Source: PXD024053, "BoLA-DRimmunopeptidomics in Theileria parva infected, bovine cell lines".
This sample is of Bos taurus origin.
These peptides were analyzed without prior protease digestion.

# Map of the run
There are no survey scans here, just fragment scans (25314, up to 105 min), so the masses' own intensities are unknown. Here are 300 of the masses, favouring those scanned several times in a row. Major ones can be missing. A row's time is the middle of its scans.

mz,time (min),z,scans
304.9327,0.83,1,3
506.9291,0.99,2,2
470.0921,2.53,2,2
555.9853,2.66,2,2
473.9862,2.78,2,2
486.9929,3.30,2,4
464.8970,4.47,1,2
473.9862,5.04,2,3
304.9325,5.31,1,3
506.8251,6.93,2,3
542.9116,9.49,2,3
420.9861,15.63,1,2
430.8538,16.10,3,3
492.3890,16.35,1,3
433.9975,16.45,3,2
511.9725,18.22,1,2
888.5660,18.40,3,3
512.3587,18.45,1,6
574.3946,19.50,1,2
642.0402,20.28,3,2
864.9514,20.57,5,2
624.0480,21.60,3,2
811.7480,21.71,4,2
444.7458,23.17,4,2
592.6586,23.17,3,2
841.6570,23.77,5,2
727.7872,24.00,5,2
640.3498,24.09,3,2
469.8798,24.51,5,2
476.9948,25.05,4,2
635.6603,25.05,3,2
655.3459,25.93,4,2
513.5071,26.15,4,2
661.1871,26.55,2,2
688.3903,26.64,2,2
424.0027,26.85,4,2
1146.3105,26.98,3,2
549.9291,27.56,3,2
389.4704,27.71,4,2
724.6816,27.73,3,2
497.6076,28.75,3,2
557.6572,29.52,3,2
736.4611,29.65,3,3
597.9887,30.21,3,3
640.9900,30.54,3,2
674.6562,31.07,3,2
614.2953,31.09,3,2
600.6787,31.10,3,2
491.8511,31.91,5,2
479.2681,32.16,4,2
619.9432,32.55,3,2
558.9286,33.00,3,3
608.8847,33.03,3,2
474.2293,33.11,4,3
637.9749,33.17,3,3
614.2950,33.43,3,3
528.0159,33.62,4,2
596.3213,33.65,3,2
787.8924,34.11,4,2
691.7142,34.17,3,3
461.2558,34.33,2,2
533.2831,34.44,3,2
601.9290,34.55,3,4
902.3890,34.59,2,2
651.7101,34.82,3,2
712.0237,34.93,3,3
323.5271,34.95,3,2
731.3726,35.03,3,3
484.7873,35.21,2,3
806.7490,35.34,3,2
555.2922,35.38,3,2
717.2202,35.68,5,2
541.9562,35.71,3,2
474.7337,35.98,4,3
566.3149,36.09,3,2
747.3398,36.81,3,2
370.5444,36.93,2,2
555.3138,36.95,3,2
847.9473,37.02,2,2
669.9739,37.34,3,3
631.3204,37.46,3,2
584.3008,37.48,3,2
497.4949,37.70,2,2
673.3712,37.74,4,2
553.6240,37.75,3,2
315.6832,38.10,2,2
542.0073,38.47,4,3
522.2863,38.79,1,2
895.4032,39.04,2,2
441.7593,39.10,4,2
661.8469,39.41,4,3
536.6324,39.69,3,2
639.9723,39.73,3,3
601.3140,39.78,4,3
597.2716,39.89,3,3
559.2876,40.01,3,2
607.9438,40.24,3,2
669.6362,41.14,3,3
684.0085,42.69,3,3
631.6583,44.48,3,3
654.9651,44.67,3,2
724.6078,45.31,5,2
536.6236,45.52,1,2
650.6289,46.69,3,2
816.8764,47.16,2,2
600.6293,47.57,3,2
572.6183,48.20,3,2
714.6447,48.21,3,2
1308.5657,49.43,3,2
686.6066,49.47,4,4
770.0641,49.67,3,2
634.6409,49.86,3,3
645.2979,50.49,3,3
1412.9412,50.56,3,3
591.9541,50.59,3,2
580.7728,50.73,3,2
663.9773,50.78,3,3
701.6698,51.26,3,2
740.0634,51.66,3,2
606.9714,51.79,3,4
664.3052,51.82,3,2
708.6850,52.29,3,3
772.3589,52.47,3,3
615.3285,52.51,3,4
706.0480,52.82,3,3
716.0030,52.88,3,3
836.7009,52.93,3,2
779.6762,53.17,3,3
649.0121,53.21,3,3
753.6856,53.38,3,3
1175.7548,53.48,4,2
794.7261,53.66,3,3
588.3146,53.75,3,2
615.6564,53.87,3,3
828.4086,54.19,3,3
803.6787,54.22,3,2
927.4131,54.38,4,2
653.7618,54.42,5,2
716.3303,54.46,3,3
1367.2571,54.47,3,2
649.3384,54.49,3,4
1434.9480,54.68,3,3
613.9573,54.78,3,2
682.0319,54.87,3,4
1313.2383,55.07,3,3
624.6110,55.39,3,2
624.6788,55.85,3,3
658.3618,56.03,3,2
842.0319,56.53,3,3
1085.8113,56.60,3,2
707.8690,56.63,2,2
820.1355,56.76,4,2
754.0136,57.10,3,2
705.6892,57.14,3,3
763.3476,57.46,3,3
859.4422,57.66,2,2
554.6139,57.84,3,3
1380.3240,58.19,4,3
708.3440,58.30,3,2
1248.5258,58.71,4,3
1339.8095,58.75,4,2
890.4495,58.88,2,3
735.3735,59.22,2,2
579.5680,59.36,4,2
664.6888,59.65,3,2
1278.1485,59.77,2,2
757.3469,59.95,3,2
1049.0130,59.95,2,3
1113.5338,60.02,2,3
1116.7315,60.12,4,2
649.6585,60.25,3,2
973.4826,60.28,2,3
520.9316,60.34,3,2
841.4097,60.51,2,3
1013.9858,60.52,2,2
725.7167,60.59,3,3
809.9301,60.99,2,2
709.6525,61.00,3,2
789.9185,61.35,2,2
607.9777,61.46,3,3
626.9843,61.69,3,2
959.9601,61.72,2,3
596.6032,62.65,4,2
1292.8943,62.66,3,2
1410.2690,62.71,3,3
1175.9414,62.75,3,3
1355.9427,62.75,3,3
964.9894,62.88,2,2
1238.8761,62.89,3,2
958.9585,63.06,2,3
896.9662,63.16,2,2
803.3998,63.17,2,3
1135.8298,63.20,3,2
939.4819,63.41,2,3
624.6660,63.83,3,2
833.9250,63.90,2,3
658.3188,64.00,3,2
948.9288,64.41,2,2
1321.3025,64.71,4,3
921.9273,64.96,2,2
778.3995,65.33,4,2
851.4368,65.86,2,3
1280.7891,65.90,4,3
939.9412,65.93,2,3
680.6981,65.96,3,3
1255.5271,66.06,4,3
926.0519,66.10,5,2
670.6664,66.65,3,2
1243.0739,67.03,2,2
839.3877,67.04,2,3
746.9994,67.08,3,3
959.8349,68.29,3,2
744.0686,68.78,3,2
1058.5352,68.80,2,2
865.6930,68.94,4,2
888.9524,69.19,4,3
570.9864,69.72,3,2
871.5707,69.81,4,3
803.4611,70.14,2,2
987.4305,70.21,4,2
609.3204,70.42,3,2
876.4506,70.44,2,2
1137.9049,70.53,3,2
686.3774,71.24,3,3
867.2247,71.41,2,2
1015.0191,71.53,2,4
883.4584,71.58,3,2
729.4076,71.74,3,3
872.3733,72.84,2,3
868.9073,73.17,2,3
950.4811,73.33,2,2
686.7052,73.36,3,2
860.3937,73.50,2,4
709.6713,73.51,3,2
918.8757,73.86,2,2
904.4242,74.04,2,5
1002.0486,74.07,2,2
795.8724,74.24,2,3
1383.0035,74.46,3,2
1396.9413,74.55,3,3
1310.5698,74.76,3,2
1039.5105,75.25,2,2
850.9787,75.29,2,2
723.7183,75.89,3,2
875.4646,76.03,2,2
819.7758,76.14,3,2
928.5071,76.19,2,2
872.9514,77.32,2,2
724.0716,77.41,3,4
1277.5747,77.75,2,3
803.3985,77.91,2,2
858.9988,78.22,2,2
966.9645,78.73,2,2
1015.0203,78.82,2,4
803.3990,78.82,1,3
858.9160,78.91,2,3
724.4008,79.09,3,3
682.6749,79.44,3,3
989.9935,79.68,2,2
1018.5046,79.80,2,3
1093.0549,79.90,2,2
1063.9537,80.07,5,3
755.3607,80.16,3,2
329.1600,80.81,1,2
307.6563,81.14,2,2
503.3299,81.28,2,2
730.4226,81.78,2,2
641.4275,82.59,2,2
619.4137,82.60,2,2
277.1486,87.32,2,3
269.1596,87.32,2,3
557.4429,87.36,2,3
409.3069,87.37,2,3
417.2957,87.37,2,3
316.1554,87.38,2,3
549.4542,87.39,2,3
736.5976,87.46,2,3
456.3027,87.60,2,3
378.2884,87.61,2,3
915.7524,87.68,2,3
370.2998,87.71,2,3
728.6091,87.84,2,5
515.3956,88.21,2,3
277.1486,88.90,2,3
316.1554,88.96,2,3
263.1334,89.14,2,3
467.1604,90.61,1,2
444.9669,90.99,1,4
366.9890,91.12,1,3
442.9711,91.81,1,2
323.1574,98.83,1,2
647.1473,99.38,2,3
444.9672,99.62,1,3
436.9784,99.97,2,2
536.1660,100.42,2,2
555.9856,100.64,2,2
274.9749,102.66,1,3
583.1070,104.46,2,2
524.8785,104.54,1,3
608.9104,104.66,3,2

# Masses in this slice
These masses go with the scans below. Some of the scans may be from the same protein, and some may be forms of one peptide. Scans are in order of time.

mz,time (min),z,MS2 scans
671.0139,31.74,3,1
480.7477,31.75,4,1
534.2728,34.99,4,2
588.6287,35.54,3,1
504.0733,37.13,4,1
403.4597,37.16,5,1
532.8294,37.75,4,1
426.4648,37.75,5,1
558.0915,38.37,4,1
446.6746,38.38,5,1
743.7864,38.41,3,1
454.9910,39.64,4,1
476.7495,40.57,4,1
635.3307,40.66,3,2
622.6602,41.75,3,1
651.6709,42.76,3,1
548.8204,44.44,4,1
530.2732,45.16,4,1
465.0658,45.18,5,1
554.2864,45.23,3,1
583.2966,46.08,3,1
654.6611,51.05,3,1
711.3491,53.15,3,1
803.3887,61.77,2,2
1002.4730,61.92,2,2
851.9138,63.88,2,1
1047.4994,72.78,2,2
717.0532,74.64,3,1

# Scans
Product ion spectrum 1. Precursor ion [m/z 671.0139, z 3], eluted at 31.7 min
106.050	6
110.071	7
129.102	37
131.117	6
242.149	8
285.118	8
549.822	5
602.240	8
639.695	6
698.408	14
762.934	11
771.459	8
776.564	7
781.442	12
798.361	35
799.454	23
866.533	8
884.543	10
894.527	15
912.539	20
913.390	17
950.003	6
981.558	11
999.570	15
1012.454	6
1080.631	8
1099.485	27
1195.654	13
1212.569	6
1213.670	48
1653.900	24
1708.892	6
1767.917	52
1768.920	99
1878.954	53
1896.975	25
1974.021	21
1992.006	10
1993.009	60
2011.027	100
ID: RKIYHTISVDPVTSEHE
Match probability: 99%
From: Programmed cell death 1 ligand 1 (CD274, A0AAA9T9Y5)
Peak labels:
y2: 285.12
y5: 602.24
y7: 798.36
y8: 913.39
y9: 1012.45
y10: 1099.49
y11: 1212.57
b5: 698.41
b6: 799.45
b7: 912.54
b8: 999.57
b9^2: 549.82
b10: 1213.67
b6-18: 781.44
b7-18: 894.53
b8-18: 981.56
b9-18: 1080.63
b10-18: 1195.65
b15-18: 1708.89
a6: 771.46
a7: 884.54
precursor: 2011.03
imm. H: 110.07

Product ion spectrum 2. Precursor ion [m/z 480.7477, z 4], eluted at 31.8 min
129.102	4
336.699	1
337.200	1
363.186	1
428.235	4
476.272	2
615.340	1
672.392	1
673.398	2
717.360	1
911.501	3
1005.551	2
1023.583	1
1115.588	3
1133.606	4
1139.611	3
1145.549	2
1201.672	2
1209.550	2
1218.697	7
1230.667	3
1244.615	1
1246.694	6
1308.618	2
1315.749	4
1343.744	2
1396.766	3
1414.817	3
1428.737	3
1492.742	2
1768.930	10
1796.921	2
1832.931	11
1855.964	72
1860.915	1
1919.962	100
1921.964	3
ID: RRDAIVAELDREM[Oxidation]SRS
Match probability: 90%
From: Coatomer subunit epsilon (COPE, Q28104)
Peak labels:
y10: 1209.55
y11: 1308.62
y13: 1492.74
b3: 428.24
b8: 911.50
b10: 1139.61
y6-64: 717.36
y10-64: 1145.55
y11-64: 1244.62
y13-64: 1428.74
b15-18: 1796.92
precursor: 1919.96

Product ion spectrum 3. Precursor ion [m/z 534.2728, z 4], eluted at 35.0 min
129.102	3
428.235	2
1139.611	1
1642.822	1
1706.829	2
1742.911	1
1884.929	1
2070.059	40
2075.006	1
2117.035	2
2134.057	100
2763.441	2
Relative to scan 2, the neutral mass is about 214.10 Da heavier. Recurring here: scan 2's b3 and b10. Moved by the same mass: scan 2's y13 to 1706.83 (y15 here).
ID: RRDAIVAELDREM[Oxidation]SRSVD
Match probability: 60%
From: Coatomer subunit epsilon (COPE, Q28104), if the peptide is right
Peak labels:
y15: 1706.83
b3: 428.24
b10: 1139.61
b16-17: 1884.93
precursor: 2134.06

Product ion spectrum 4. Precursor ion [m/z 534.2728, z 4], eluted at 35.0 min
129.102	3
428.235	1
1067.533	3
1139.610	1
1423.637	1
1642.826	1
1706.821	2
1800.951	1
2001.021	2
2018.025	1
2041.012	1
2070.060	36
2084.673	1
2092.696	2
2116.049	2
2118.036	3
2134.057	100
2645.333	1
Against scan 2, this peptide measures about 214.10 Da heavier. Shared peaks include that scan's b3 and b10. Moved by the same mass: that scan's y10 to 1423.64 (y12 here), y13 to 1706.82 (y15 here).
ID: RRDAIVAELDREM[Oxidation]SRSVD
Match probability: 60%
From: Coatomer subunit epsilon (COPE, Q28104), if the peptide is right
Peak labels:
y12: 1423.64
y15: 1706.82
b3: 428.24
b10: 1139.61
b17: 2001.02
y15-64: 1642.83
precursor^2: 1067.53
precursor: 2134.06

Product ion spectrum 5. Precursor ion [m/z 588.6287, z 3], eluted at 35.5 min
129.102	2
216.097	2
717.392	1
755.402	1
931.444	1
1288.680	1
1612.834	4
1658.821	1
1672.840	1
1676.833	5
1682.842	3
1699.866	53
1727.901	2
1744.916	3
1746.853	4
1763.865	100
ID: RDAIVAELDREM[Oxidation]SRS
Match probability: 60%
From: Coatomer subunit epsilon (COPE, Q28104), if the peptide is right
Peak labels:
b7: 755.40
b14: 1658.82
precursor: 1763.87

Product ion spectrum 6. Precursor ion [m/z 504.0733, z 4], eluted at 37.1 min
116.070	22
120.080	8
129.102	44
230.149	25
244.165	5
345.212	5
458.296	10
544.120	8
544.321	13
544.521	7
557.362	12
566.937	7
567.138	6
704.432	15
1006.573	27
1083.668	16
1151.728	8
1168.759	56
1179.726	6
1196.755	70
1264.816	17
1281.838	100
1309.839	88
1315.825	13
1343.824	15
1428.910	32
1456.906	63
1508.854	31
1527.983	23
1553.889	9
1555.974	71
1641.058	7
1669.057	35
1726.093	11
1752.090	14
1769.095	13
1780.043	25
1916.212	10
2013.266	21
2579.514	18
ID: RVTIRKSKNILFVITKP
Match probability: 99%
From: Nascent polypeptide-associated complex subunit alpha (NACA, Q5E9A1)
Peak labels:
y1: 116.07
y2: 244.17
y3: 345.21
y4: 458.30
y5: 557.36
y6: 704.43
b9: 1083.67
b10: 1196.76
b11: 1309.84
b12: 1456.91
b13: 1555.97
b14: 1669.06
b2-17^2: 120.08
b10-17: 1179.73
b15-18: 1752.09
a10: 1168.76
a11: 1281.84
a12: 1428.91
a13: 1527.98
a14: 1641.06
precursor: 2013.27
internal TK: 230.15

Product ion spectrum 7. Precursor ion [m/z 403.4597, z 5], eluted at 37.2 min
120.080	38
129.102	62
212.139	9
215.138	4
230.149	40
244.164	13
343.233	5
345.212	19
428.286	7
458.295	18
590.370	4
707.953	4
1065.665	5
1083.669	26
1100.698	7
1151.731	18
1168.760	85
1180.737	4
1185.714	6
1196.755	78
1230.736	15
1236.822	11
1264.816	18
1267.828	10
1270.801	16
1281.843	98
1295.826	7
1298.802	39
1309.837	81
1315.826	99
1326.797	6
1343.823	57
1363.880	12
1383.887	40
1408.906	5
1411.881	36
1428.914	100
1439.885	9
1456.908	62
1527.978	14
Same neutral mass as scan 6, at another charge and at about the same time. The peaks in common include that scan's b9, b10, b11, b12, y2, y3 and y4.
ID: RVTIRKSKNILFVITKP
Match probability: 90%
From: Nascent polypeptide-associated complex subunit alpha (NACA, Q5E9A1)
Peak labels:
y2: 244.16
y3: 345.21
y4: 458.30
b9: 1083.67
b10: 1196.76
b11: 1309.84
b12: 1456.91
b2-17^2: 120.08
b9-18: 1065.67
b10-17^2: 590.37
b12-17: 1439.89
a10: 1168.76
a11: 1281.84
a12: 1428.91
internal ITK: 343.23

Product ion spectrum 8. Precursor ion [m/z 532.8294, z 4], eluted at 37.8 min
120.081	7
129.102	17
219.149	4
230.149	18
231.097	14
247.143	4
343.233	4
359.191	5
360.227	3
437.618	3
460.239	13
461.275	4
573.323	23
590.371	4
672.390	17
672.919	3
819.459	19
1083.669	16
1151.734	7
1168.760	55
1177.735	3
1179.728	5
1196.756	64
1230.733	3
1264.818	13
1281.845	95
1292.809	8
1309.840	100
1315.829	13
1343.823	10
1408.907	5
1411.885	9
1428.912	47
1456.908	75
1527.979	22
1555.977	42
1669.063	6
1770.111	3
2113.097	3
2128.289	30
Compared with scan 6, this peptide measures about 115.02 Da heavier. Recurring here: that scan's b9, b10, b11, b12, b13 and b14. Moved by the same mass: that scan's y1 to 231.10 (y2 here), y2 to 359.19 (y3 here), y3 to 460.24 (y4 here), y4 to 573.32 (y5 here), y5 to 672.39 (y6 here).
ID: RVTIRKSKNILFVITKPD
Match probability: 90%
From: Nascent polypeptide-associated complex subunit alpha (NACA, Q5E9A1)
Peak labels:
y2: 231.10
y3: 359.19
y4: 460.24
y5: 573.32
y6: 672.39
y7: 819.46
b9: 1083.67
b10: 1196.76
b11: 1309.84
b12: 1456.91
b13: 1555.98
b14: 1669.06
b15: 1770.11
b2-17^2: 120.08
b10-17: 1179.73
b10-17^2: 590.37
b11-17: 1292.81
a10: 1168.76
a11: 1281.85
a12: 1428.91
a13: 1527.98
precursor: 2128.29
internal FV-28: 219.15
internal TK: 230.15
internal FV: 247.14
internal ITK: 343.23
internal LFV: 360.23
internal FVIT: 461.28

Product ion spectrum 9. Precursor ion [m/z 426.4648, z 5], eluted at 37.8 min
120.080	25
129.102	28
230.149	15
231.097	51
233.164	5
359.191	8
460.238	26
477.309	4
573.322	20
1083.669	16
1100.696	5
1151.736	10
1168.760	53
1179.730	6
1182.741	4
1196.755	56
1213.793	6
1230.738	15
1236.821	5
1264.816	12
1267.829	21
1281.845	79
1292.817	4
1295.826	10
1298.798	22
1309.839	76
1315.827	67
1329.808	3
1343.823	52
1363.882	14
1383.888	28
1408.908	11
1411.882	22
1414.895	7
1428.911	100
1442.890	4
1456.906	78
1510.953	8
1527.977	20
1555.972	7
The same neutral mass as scan 8, at another charge and at about the same time. Recurring here: scan 8's b10, b11, b12, b13, y2, y3, y4 and y5.
ID: RVTIRKSKNILFVITKPD
Match probability: 90%
From: Nascent polypeptide-associated complex subunit alpha (NACA, Q5E9A1)
Peak labels:
y2: 231.10
y3: 359.19
y4: 460.24
y5: 573.32
b9: 1083.67
b10: 1196.76
b11: 1309.84
b12: 1456.91
b13: 1555.97
b2-17^2: 120.08
b10-17: 1179.73
b11-17: 1292.82
a10: 1168.76
a11: 1281.85
a12: 1428.91
a13: 1527.98

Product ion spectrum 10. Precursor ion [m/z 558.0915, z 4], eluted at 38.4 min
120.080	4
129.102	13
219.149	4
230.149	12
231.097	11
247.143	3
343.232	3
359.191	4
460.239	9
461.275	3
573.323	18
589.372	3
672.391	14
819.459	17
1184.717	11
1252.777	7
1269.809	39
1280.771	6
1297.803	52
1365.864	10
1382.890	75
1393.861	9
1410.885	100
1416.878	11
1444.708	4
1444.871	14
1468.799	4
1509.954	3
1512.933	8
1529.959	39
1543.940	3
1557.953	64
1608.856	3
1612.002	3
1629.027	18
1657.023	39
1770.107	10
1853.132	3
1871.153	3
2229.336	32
Compared with scan 8, the neutral mass is about 101.05 Da heavier. Recurring here: that scan's y2, y3, y4, y5, y6 and y7. Shifted by that mass: scan 8's b9 to 1184.72 (b10 here), b10 to 1297.80 (b11 here), b11 to 1410.89 (b12 here), b12 to 1557.95 (b13 here), b13 to 1657.02 (b14 here).
ID: TRVTIRKSKNILFVITKPD
Match probability: 90%
From: Nascent polypeptide-associated complex subunit alpha (NACA, Q5E9A1)
Peak labels:
y2: 231.10
y3: 359.19
y4: 460.24
y5: 573.32
y6: 672.39
y7: 819.46
b10: 1184.72
b11: 1297.80
b12: 1410.89
b13: 1557.95
b14: 1657.02
b15: 1770.11
b16: 1871.15
b11-17: 1280.77
b12-17: 1393.86
b16-18: 1853.13
a11: 1269.81
a12: 1382.89
a13: 1529.96
a14: 1629.03
precursor: 2229.34
internal FV-28: 219.15
internal TK: 230.15
internal FV: 247.14
internal ITK: 343.23
internal FVIT: 461.28
imm. F: 120.08

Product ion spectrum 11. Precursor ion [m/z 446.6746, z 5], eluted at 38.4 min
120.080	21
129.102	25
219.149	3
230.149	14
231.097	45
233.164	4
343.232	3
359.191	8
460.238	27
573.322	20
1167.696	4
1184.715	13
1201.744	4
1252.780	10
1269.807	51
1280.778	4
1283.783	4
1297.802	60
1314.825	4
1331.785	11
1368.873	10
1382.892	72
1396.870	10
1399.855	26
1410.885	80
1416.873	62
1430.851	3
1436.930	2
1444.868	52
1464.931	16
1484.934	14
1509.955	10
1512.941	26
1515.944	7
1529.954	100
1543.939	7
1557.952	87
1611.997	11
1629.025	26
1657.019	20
Same neutral mass as scan 10, at another charge and at about the same time. Recurring here: that scan's b11, b12, b13, b14, y2, y3, y4 and y5.
ID: TRVTIRKSKNILFVITKPD
Match probability: 90%
From: Nascent polypeptide-associated complex subunit alpha (NACA, Q5E9A1)
Peak labels:
y2: 231.10
y3: 359.19
y4: 460.24
y5: 573.32
b10: 1184.72
b11: 1297.80
b12: 1410.89
b13: 1557.95
b14: 1657.02
b10-17: 1167.70
b11-17: 1280.78
a11: 1269.81
a12: 1382.89
a13: 1529.95
a14: 1629.03
internal ITK: 343.23
imm. F: 120.08

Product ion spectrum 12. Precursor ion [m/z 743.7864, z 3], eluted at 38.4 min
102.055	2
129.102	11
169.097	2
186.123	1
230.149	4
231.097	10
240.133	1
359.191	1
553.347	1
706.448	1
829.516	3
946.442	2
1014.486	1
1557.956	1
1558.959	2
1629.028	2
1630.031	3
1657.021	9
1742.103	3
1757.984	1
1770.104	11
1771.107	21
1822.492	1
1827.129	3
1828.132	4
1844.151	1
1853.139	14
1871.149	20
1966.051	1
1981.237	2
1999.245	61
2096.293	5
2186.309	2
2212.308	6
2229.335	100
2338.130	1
The same neutral mass as scan 10, in a different charge state and at about the same time. The peaks in common include that scan's b13, b14, b15, b16, y2 and y3.
ID: TRVTIRKSKNILFVITKPD
Match probability: 90%
From: Nascent polypeptide-associated complex subunit alpha (NACA, Q5E9A1)
Peak labels:
y2: 231.10
y3: 359.19
b13: 1557.96
b14: 1657.02
b15: 1770.10
b16: 1871.15
b17: 1999.25
b18: 2096.29
b5-18: 553.35
b16-18: 1853.14
b17-18: 1981.24
a14: 1629.03
a15: 1742.10
precursor: 2229.34
internal TK: 230.15
b13 M+1: 1558.96
a14 M+1: 1630.03
b15 M+1: 1771.11

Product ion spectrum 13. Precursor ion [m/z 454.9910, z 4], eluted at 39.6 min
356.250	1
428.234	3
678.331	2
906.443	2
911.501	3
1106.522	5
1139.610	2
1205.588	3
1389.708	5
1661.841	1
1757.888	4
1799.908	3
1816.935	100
Relative to scan 2, this peptide measures about 103.03 Da lighter. Shared peaks include that scan's b3, b8 and b10. Moved by the same mass: scan 2's y10 to 1106.52 (y9 here), y11 to 1205.59 (y10 here), y13 to 1389.71 (y12 here).
ID: RRDAIVAELDREMSR
Match probability: 90%
From: Coatomer subunit epsilon (COPE, Q28104)
Peak labels:
y5: 678.33
y7: 906.44
y9: 1106.52
y10: 1205.59
y12: 1389.71
b3: 428.23
b8: 911.50
b10: 1139.61
precursor: 1816.94

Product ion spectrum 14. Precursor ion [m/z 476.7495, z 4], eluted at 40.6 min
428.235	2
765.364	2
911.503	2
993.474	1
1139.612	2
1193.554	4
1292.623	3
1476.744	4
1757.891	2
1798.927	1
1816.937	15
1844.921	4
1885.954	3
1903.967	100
Relative to scan 2, this peptide measures about 15.99 Da lighter. The peaks in common include scan 2's b3, b8 and b10. Moved by the same mass: scan 2's y10 to 1193.55, y11 to 1292.62, y13 to 1476.74.
ID: RRDAIVAELDREMSRS
Match probability: 90%
From: Coatomer subunit epsilon (COPE, Q28104)
Peak labels:
y6: 765.36
y8: 993.47
y10: 1193.55
y11: 1292.62
y13: 1476.74
b3: 428.24
b8: 911.50
b10: 1139.61
b15: 1798.93
precursor: 1903.97

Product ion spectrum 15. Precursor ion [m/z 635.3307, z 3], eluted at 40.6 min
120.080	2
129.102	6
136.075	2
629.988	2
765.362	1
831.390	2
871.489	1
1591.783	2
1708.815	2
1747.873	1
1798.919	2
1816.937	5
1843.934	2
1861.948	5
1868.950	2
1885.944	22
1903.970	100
ID: RRDAIVAELDREMSRS
Match probability: 90%
From: Coatomer subunit epsilon (COPE, Q28104)
Peak labels:
y6: 765.36
y14: 1591.78
y15: 1747.87
b15: 1798.92
precursor: 1903.97

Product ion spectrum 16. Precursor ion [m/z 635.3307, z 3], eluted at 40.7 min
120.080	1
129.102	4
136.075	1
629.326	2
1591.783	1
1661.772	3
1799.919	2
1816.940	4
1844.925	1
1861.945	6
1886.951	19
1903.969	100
ID: RRDAIVAELDREMSRS
Match probability: 60%
From: Coatomer subunit epsilon (COPE, Q28104), if the peptide is right
Peak labels:
y14: 1591.78
precursor-18^3: 629.33
precursor: 1903.97

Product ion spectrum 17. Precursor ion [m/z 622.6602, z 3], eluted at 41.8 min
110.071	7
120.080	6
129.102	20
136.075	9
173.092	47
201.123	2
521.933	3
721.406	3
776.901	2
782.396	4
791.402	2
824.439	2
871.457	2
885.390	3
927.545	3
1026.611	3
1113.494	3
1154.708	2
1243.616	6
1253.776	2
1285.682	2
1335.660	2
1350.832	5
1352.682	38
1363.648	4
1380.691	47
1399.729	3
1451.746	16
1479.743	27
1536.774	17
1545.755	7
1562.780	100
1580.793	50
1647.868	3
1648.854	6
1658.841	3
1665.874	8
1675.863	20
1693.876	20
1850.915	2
ID: YNKYRFLSNGHVTIPG
Match probability: 90%
From: Myosin-9 (MYH9, F1MQ37)
Peak labels:
y2: 173.09
b10: 1243.62
b12: 1479.74
b13: 1580.79
b14: 1693.88
b11-17: 1363.65
b13-18: 1562.78
b14-18: 1675.86
a12: 1451.75
a14: 1665.87
internal LS: 201.12
imm. H: 110.07
imm. F: 120.08
imm. Y: 136.08

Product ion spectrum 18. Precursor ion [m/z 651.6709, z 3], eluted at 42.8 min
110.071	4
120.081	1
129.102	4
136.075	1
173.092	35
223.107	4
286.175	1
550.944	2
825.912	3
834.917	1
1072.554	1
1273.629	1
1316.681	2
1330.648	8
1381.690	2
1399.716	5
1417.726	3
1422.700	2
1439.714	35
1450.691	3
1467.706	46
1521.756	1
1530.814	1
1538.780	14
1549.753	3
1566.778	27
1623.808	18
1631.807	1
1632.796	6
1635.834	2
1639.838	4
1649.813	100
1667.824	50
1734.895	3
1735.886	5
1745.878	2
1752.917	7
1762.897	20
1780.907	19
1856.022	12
Compared with scan 17, this peptide measures about 87.03 Da heavier. The peaks in common include scan 17's y2. Shifted by that mass: that scan's b10 to 1330.65 (b11 here), b12 to 1566.78 (b13 here), b13 to 1667.82 (b14 here), b14 to 1780.91 (b15 here).
ID: SYNKYRFLSNGHVTIPG
Match probability: 90%
From: Myosin-9 (MYH9, F1MQ37)
Peak labels:
y2: 173.09
y3: 286.18
b8: 1072.55
b10: 1273.63
b11: 1330.65
b12: 1467.71
b13: 1566.78
b14: 1667.82
b15: 1780.91
b12-17: 1450.69
b13-17: 1549.75
b14-18: 1649.81
b15-18: 1762.90
a2: 223.11
a12: 1439.71
a13: 1538.78
a14: 1639.84
a15: 1752.92
imm. H: 110.07
imm. F: 120.08
imm. Y: 136.08

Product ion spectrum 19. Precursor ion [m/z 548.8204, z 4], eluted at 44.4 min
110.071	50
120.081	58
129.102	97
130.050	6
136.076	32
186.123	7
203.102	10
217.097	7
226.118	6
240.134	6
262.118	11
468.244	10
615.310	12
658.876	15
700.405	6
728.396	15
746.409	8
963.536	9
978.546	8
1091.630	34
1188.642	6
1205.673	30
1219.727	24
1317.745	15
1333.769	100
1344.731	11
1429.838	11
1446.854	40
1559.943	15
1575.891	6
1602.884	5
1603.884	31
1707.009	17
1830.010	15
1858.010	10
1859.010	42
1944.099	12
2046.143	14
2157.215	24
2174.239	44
ID: EDKIFLINKLQRVYERK
Match probability: 99%
From: Transmembrane channel-like protein (TMC6, A0ABI0NQB8)
Peak labels:
y7: 978.55
y8: 1091.63
y9: 1219.73
y10: 1333.77
y11: 1446.85
y12: 1559.94
y13: 1707.01
b6: 746.41
b16: 2046.14
y1-18: 129.10
y10-17^2: 658.88
y11-17: 1429.84
b4-18: 468.24
b5-18: 615.31
b6-18: 728.40
imm. F: 120.08
imm. Y: 136.08

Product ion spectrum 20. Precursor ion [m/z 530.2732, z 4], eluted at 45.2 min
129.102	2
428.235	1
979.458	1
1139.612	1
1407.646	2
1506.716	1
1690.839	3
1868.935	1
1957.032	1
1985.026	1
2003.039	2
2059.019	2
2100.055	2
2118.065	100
Against scan 14, this peptide measures about 214.09 Da heavier. The peaks in common include scan 14's b3 and b10. Moved by the same mass: scan 14's y6 to 979.46 (y8 here), y10 to 1407.65 (y12 here), y11 to 1506.72 (y13 here), y13 to 1690.84 (y15 here).
ID: RRDAIVAELDREMSRSVD
Match probability: 90%
From: Coatomer subunit epsilon (COPE, Q28104)
Peak labels:
y8: 979.46
y12: 1407.65
y13: 1506.72
y15: 1690.84
b3: 428.24
b10: 1139.61
b17: 1985.03
b16-17: 1868.94
a17: 1957.03
precursor: 2118.07

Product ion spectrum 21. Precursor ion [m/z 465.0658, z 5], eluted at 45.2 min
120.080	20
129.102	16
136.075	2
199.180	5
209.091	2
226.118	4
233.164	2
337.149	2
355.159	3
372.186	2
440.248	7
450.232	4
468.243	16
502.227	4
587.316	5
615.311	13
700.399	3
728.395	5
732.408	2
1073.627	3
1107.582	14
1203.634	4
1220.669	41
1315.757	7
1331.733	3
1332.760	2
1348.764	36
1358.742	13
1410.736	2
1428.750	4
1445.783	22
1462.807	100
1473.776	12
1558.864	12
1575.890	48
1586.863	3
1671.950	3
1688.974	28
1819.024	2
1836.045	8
Against scan 19, the neutral mass is about 129.04 Da heavier. Shifted by that mass: that scan's y7 to 1107.58 (y8 here), y8 to 1220.67 (y9 here), y9 to 1348.76 (y10 here), y10 to 1462.81 (y11 here), y11 to 1575.89 (y12 here).
ID: EDKIFLINKLQRVYERKE
Match probability: 90%
From: Transmembrane channel-like protein (TMC6, A0ABI0NQB8)
Peak labels:
y8: 1107.58
y9: 1220.67
y10: 1348.76
y11: 1462.81
y12: 1575.89
y13: 1688.97
y14: 1836.05
y9-17: 1203.63
y10-17: 1331.73
y11-17: 1445.78
y12-17: 1558.86
y13-17: 1671.95
y14-17: 1819.02
b3-18: 355.16
b4-18: 468.24
b5-18: 615.31
b6-18: 728.40
imm. F: 120.08
imm. Y: 136.08

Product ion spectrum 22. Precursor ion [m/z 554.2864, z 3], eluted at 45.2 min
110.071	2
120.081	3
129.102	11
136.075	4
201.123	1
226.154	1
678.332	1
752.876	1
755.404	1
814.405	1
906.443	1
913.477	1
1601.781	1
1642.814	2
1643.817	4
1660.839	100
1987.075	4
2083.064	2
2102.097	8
Relative to scan 13, this peptide measures about 156.10 Da lighter. Shared peaks include scan 13's y5 and y7. Shifted by that mass: that scan's b8 to 755.40 (b7 here).
ID: RDAIVAELDREMSR
Match probability: 60%
From: Coatomer subunit epsilon (COPE, Q28104), if the peptide is right
Peak labels:
y5: 678.33
y7: 906.44
y13^2: 752.88
b7: 755.40
precursor: 1660.84

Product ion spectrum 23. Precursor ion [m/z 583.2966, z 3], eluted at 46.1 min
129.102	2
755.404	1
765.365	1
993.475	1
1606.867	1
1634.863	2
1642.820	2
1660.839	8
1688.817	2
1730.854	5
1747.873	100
Against scan 14, this peptide measures about 156.10 Da lighter. The peaks in common include that scan's y6 and y8. Shifted by that mass: scan 14's b8 to 755.40 (b7 here), b15 to 1642.82 (b14 here).
ID: RDAIVAELDREMSRS
Match probability: 60%
From: Coatomer subunit epsilon (COPE, Q28104), if the peptide is right
Peak labels:
y6: 765.37
y8: 993.48
b7: 755.40
b14: 1642.82
precursor: 1747.87

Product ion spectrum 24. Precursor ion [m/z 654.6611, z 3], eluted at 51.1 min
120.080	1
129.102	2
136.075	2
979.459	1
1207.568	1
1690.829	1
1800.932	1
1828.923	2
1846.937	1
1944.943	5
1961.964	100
Against scan 20, this peptide measures about 156.10 Da lighter. The peaks in common include that scan's y8 and y15. Moved by the same mass: scan 20's b17 to 1828.92 (b16 here).
ID: RDAIVAELDREMSRSVD
Match probability: 90%
From: Coatomer subunit epsilon (COPE, Q28104)
Peak labels:
y8: 979.46
y10: 1207.57
y15: 1690.83
b16: 1828.92
a16: 1800.93
precursor: 1961.96

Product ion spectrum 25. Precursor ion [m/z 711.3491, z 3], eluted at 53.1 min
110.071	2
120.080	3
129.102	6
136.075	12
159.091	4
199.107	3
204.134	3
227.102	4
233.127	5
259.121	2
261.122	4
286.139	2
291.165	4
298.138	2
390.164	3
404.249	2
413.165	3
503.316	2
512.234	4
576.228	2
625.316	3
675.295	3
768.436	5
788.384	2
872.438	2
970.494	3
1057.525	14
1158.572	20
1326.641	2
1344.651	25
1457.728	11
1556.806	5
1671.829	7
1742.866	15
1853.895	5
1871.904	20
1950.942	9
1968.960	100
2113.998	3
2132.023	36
ID: YPEADVIWTSSDHQVLSGK
Match probability: 99%
From: Programmed cell death 1 ligand 1 (CD274, A0AAA9T9Y5)
Peak labels:
y2: 204.13
y3: 291.17
y4: 404.25
y5: 503.32
y7: 768.44
y9: 970.49
y10: 1057.53
y11: 1158.57
y12: 1344.65
y13: 1457.73
y14: 1556.81
y15: 1671.83
y16: 1742.87
y17: 1871.90
y18: 1968.96
b2: 261.12
b3: 390.16
b5: 576.23
b6: 675.30
b7: 788.38
y1-18: 129.10
y12-18: 1326.64
y17-18: 1853.90
y18-18: 1950.94
a2: 233.13
precursor: 2132.02
internal PE-28: 199.11
internal PE: 227.10
internal ADV: 286.14
internal PEA: 298.14
internal PEAD: 413.17
internal PEADV: 512.23
internal PEADVI: 625.32
imm. H: 110.07
imm. Y: 136.08
imm. W: 159.09

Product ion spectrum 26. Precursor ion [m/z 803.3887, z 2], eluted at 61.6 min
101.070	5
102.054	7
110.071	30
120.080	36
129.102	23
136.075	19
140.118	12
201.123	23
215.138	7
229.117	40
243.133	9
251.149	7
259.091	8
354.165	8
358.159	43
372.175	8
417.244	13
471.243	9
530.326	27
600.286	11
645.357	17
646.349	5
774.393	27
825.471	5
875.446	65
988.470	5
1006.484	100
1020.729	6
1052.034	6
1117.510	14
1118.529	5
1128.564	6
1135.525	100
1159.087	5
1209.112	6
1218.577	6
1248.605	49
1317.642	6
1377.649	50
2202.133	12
ID: VEELEMTEDIRLE
Match probability: 99%
From: Golgi apparatus protein 1 (GLG1, A0AAA9SE43)
Peak labels:
y3: 417.24
y4: 530.33
y5: 645.36
y6: 774.39
y7: 875.45
y8: 1006.48
y9: 1135.53
y10: 1248.61
y11: 1377.65
b2: 229.12
b3: 358.16
b4: 471.24
b5: 600.29
y2-18: 243.13
y8-18: 988.47
y9-18: 1117.51
a2: 201.12
internal EE: 259.09
internal EEL-18: 354.17
internal EEL: 372.18
imm. E: 102.05

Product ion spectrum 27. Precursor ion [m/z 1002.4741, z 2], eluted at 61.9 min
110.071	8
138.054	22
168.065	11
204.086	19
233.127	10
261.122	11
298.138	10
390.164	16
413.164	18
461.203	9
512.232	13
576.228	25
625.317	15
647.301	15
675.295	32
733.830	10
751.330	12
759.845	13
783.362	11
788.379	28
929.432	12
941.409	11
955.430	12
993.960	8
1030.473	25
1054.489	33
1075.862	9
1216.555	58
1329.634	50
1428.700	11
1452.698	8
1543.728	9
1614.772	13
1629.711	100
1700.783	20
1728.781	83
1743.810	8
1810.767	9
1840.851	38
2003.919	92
Compared with scan 25, this peptide measures about 128.09 Da lighter. The peaks in common include scan 25's b2, b3, b5, b6 and b7. Moved by the same mass: scan 25's y10 to 929.43 (y9 here), y11 to 1030.47 (y10 here), y12 to 1216.56 (y11 here), y13 to 1329.63 (y12 here), y14 to 1428.70 (y13 here).
ID: YPEADVIWTSSDHQVLSG
Match probability: 99%
From: Programmed cell death 1 ligand 1 (CD274, A0AAA9T9Y5)
Peak labels:
y9: 929.43
y10: 1030.47
y11: 1216.56
y12: 1329.63
y13: 1428.70
y14: 1543.73
y15: 1614.77
y16: 1743.81
y17: 1840.85
b2: 261.12
b3: 390.16
b4: 461.20
b5: 576.23
b6: 675.30
b7: 788.38
b13^2: 751.33
b14: 1629.71
b15: 1728.78
a2: 233.13
a6: 647.30
a15: 1700.78
precursor-17^2: 993.96
precursor: 2003.92
internal PEA: 298.14
internal PEAD: 413.16
internal PEADV: 512.23
internal PEADVI: 625.32
imm. H: 110.07

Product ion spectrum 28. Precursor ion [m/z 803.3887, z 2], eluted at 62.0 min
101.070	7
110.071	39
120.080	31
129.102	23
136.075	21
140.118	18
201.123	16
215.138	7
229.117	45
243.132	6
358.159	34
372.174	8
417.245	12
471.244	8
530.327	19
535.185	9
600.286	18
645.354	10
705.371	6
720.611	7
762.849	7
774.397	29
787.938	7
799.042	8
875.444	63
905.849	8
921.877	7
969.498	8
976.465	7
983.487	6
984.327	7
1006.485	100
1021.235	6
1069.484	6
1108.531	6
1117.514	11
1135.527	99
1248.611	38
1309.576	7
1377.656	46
Same precursor as scan 26 and at about the same time. Shared peaks include scan 26's y4, y5, y6, y7, y8, y9, y10 and y11.
ID: VEELEMTEDIRLE
Match probability: 99%
From: Golgi apparatus protein 1 (GLG1, A0AAA9SE43)
Peak labels:
y3: 417.25
y4: 530.33
y5: 645.35
y6: 774.40
y7: 875.44
y8: 1006.49
y9: 1135.53
y10: 1248.61
y11: 1377.66
b2: 229.12
b3: 358.16
b4: 471.24
b5: 600.29
y2-18: 243.13
y9-18: 1117.51
a2: 201.12
internal EEL: 372.17

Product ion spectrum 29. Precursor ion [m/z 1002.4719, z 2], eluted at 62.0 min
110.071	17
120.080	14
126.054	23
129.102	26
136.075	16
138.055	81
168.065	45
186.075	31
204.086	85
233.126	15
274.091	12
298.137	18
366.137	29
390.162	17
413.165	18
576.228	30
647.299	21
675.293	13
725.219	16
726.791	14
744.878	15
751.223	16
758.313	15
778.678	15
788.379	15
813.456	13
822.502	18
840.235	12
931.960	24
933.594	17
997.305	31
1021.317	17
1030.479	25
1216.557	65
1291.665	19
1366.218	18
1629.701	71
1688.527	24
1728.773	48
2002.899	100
The same precursor as scan 27 and at about the same time. Shared peaks include scan 27's b3, b5, b6, b7, b14, b15, y10 and y11.
ID: YPEADVIWTSSDHQVLSG
Match probability: 90%
From: Programmed cell death 1 ligand 1 (CD274, A0AAA9T9Y5)
Peak labels:
y10: 1030.48
y11: 1216.56
b3: 390.16
b5: 576.23
b6: 675.29
b7: 788.38
b14: 1629.70
b15: 1728.77
a2: 233.13
a6: 647.30
internal PEA: 298.14
internal PEAD: 413.17
imm. H: 110.07
imm. Y: 136.08

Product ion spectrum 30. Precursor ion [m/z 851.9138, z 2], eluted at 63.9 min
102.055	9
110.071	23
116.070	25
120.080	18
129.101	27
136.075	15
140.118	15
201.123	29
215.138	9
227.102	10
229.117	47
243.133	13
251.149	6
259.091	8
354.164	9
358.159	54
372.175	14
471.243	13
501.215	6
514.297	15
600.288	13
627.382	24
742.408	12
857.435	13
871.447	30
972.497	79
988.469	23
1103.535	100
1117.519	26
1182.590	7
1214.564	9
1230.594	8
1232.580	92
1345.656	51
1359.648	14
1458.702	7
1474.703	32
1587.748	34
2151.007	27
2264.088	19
Against scan 26, this peptide measures about 97.05 Da heavier. Recurring here: that scan's b2, b3, b4 and b5. Shifted by that mass: that scan's y3 to 514.30 (y4 here), y4 to 627.38 (y5 here), y5 to 742.41 (y6 here), y6 to 871.45 (y7 here), y7 to 972.50 (y8 here).
ID: VEELEMTEDIRLEP
Match probability: 99%
From: Golgi apparatus protein 1 (GLG1, A0AAA9SE43)
Peak labels:
y1: 116.07
y4: 514.30
y5: 627.38
y6: 742.41
y7: 871.45
y8: 972.50
y9: 1103.54
y10: 1232.58
y12: 1474.70
b2: 229.12
b3: 358.16
b4: 471.24
b5: 600.29
b12: 1458.70
b13: 1587.75
y2-18: 227.10
y10-18: 1214.56
a2: 201.12
internal EL-28: 215.14
internal EL: 243.13
internal EE: 259.09
internal EEL-18: 354.16
internal EEL: 372.18
internal EELE: 501.22
imm. E: 102.06

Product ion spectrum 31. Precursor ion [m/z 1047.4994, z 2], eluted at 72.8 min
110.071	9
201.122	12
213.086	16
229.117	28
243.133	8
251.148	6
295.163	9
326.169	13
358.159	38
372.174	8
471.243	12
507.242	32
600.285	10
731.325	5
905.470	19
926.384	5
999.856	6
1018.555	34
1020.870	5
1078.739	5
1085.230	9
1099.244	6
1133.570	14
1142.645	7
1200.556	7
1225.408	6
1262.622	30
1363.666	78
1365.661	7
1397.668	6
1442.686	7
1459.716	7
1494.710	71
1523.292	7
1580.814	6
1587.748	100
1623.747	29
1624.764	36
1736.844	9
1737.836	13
Compared with scan 30, the neutral mass is about 391.17 Da heavier. The peaks in common include that scan's b2, b3, b4, b5 and b13. Moved by the same mass: that scan's y1 to 507.24 (y4 here), y4 to 905.47 (y7 here), y5 to 1018.56 (y8 here), y6 to 1133.57 (y9 here), y7 to 1262.62 (y10 here).
ID: VEELEMTEDIRLEPDLY
Match probability: 99%
From: Golgi apparatus protein 1 (GLG1, A0AAA9SE43)
Peak labels:
y2: 295.16
y4: 507.24
y7: 905.47
y8: 1018.56
y9: 1133.57
y10: 1262.62
y11: 1363.67
y12: 1494.71
y13: 1623.75
y14: 1736.84
b2: 229.12
b3: 358.16
b4: 471.24
b5: 600.29
b6: 731.33
b13: 1587.75
a2: 201.12
internal PD: 213.09
internal EL: 243.13
internal PDL: 326.17
internal EEL: 372.17
y13 M+1: 1624.76
y14 M+1: 1737.84

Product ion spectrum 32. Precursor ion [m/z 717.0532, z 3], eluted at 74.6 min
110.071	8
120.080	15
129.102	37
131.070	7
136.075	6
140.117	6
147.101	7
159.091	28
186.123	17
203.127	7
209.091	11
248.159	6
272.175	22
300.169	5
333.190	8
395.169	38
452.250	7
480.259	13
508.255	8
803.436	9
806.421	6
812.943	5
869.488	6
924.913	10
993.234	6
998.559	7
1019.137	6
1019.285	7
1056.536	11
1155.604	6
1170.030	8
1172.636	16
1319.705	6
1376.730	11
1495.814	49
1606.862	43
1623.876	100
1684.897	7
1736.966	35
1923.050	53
ID: EPWIQFATIRDNILFGKT
Match probability: 90%
From: ATP binding cassette subfamily C member 10 (ABCC10, E1BNL1)
Peak labels:
y2: 248.16
y4: 452.25
y13: 1495.81
y14: 1623.88
y15: 1736.97
y16: 1923.05
y14-17: 1606.86
y14-18^2: 803.44
b2-18: 209.09
b3-18: 395.17
b4-18: 508.26
internal GK: 186.12
internal WI-28: 272.18
internal WI: 300.17
internal FGK: 333.19
imm. F: 120.08
imm. W: 159.09

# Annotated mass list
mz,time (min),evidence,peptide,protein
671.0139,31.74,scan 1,RKIYHTISVDPVTSEHE,CD274
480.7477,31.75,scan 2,RRDAIVAELDREM[Oxidation]SRS,COPE
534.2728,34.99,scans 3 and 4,RRDAIVAELDREM[Oxidation]SRSVD (uncertain),"COPE, if the peptide is right"
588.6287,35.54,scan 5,RDAIVAELDREM[Oxidation]SRS (uncertain),"COPE, if the peptide is right"
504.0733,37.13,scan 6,RVTIRKSKNILFVITKP,NACA
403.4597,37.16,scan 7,RVTIRKSKNILFVITKP,NACA
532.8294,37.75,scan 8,RVTIRKSKNILFVITKPD,NACA
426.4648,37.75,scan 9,RVTIRKSKNILFVITKPD,NACA
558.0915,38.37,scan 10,TRVTIRKSKNILFVITKPD,NACA
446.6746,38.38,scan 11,TRVTIRKSKNILFVITKPD,NACA
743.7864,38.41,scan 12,TRVTIRKSKNILFVITKPD,NACA
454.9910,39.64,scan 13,RRDAIVAELDREMSR,COPE
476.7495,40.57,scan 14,RRDAIVAELDREMSRS,COPE
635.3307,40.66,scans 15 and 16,RRDAIVAELDREMSRS,COPE
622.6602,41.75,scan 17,YNKYRFLSNGHVTIPG,MYH9
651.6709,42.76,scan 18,SYNKYRFLSNGHVTIPG,MYH9
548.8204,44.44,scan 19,EDKIFLINKLQRVYERK,TMC6
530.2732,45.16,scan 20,RRDAIVAELDREMSRSVD,COPE
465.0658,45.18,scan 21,EDKIFLINKLQRVYERKE,TMC6
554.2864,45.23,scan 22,RDAIVAELDREMSR (uncertain),"COPE, if the peptide is right"
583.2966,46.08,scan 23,RDAIVAELDREMSRS (uncertain),"COPE, if the peptide is right"
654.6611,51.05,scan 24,RDAIVAELDREMSRSVD,COPE
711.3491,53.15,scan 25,YPEADVIWTSSDHQVLSGK,CD274
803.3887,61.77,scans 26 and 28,VEELEMTEDIRLE,GLG1
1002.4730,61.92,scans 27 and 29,YPEADVIWTSSDHQVLSG,CD274
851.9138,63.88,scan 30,VEELEMTEDIRLEP,GLG1
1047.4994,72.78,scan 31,VEELEMTEDIRLEPDLY,GLG1
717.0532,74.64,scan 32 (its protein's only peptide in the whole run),EPWIQFATIRDNILFGKT,ABCC10 (rests on one peptide)

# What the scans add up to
- Scans 1, 25, 27 and 29: 3 peptides of Programmed cell death 1 ligand 1 (CD274, A0AAA9T9Y5). These scans cover residues 135-151 and 159-177 of its 328 residues.
- Scans 2, 13, 14, 15, 20 and 24: 4 peptides of Coatomer subunit epsilon (COPE, Q28104). These scans cover residues 96-113 of its 308 residues. Scans 3, 4, 5, 16, 22 and 23 may belong here too.
- Scans 6, 7, 8, 9, 10, 11 and 12: 3 peptides of Nascent polypeptide-associated complex subunit alpha (NACA, Q5E9A1). These scans cover residues 92-110 of its 215 residues.
- Scans 17 and 18: 2 peptides of Myosin-9 (MYH9, F1MQ37). These scans cover residues 296-312 of its 1965 residues.
- Scans 19 and 21: 2 peptides of Transmembrane channel-like protein (TMC6, A0ABI0NQB8). These scans cover residues 770-787 of its 822 residues.
- Scans 26, 28, 30 and 31: 3 peptides of Golgi apparatus protein 1 (GLG1, A0AAA9SE43). These scans cover residues 841-857 of its 1213 residues.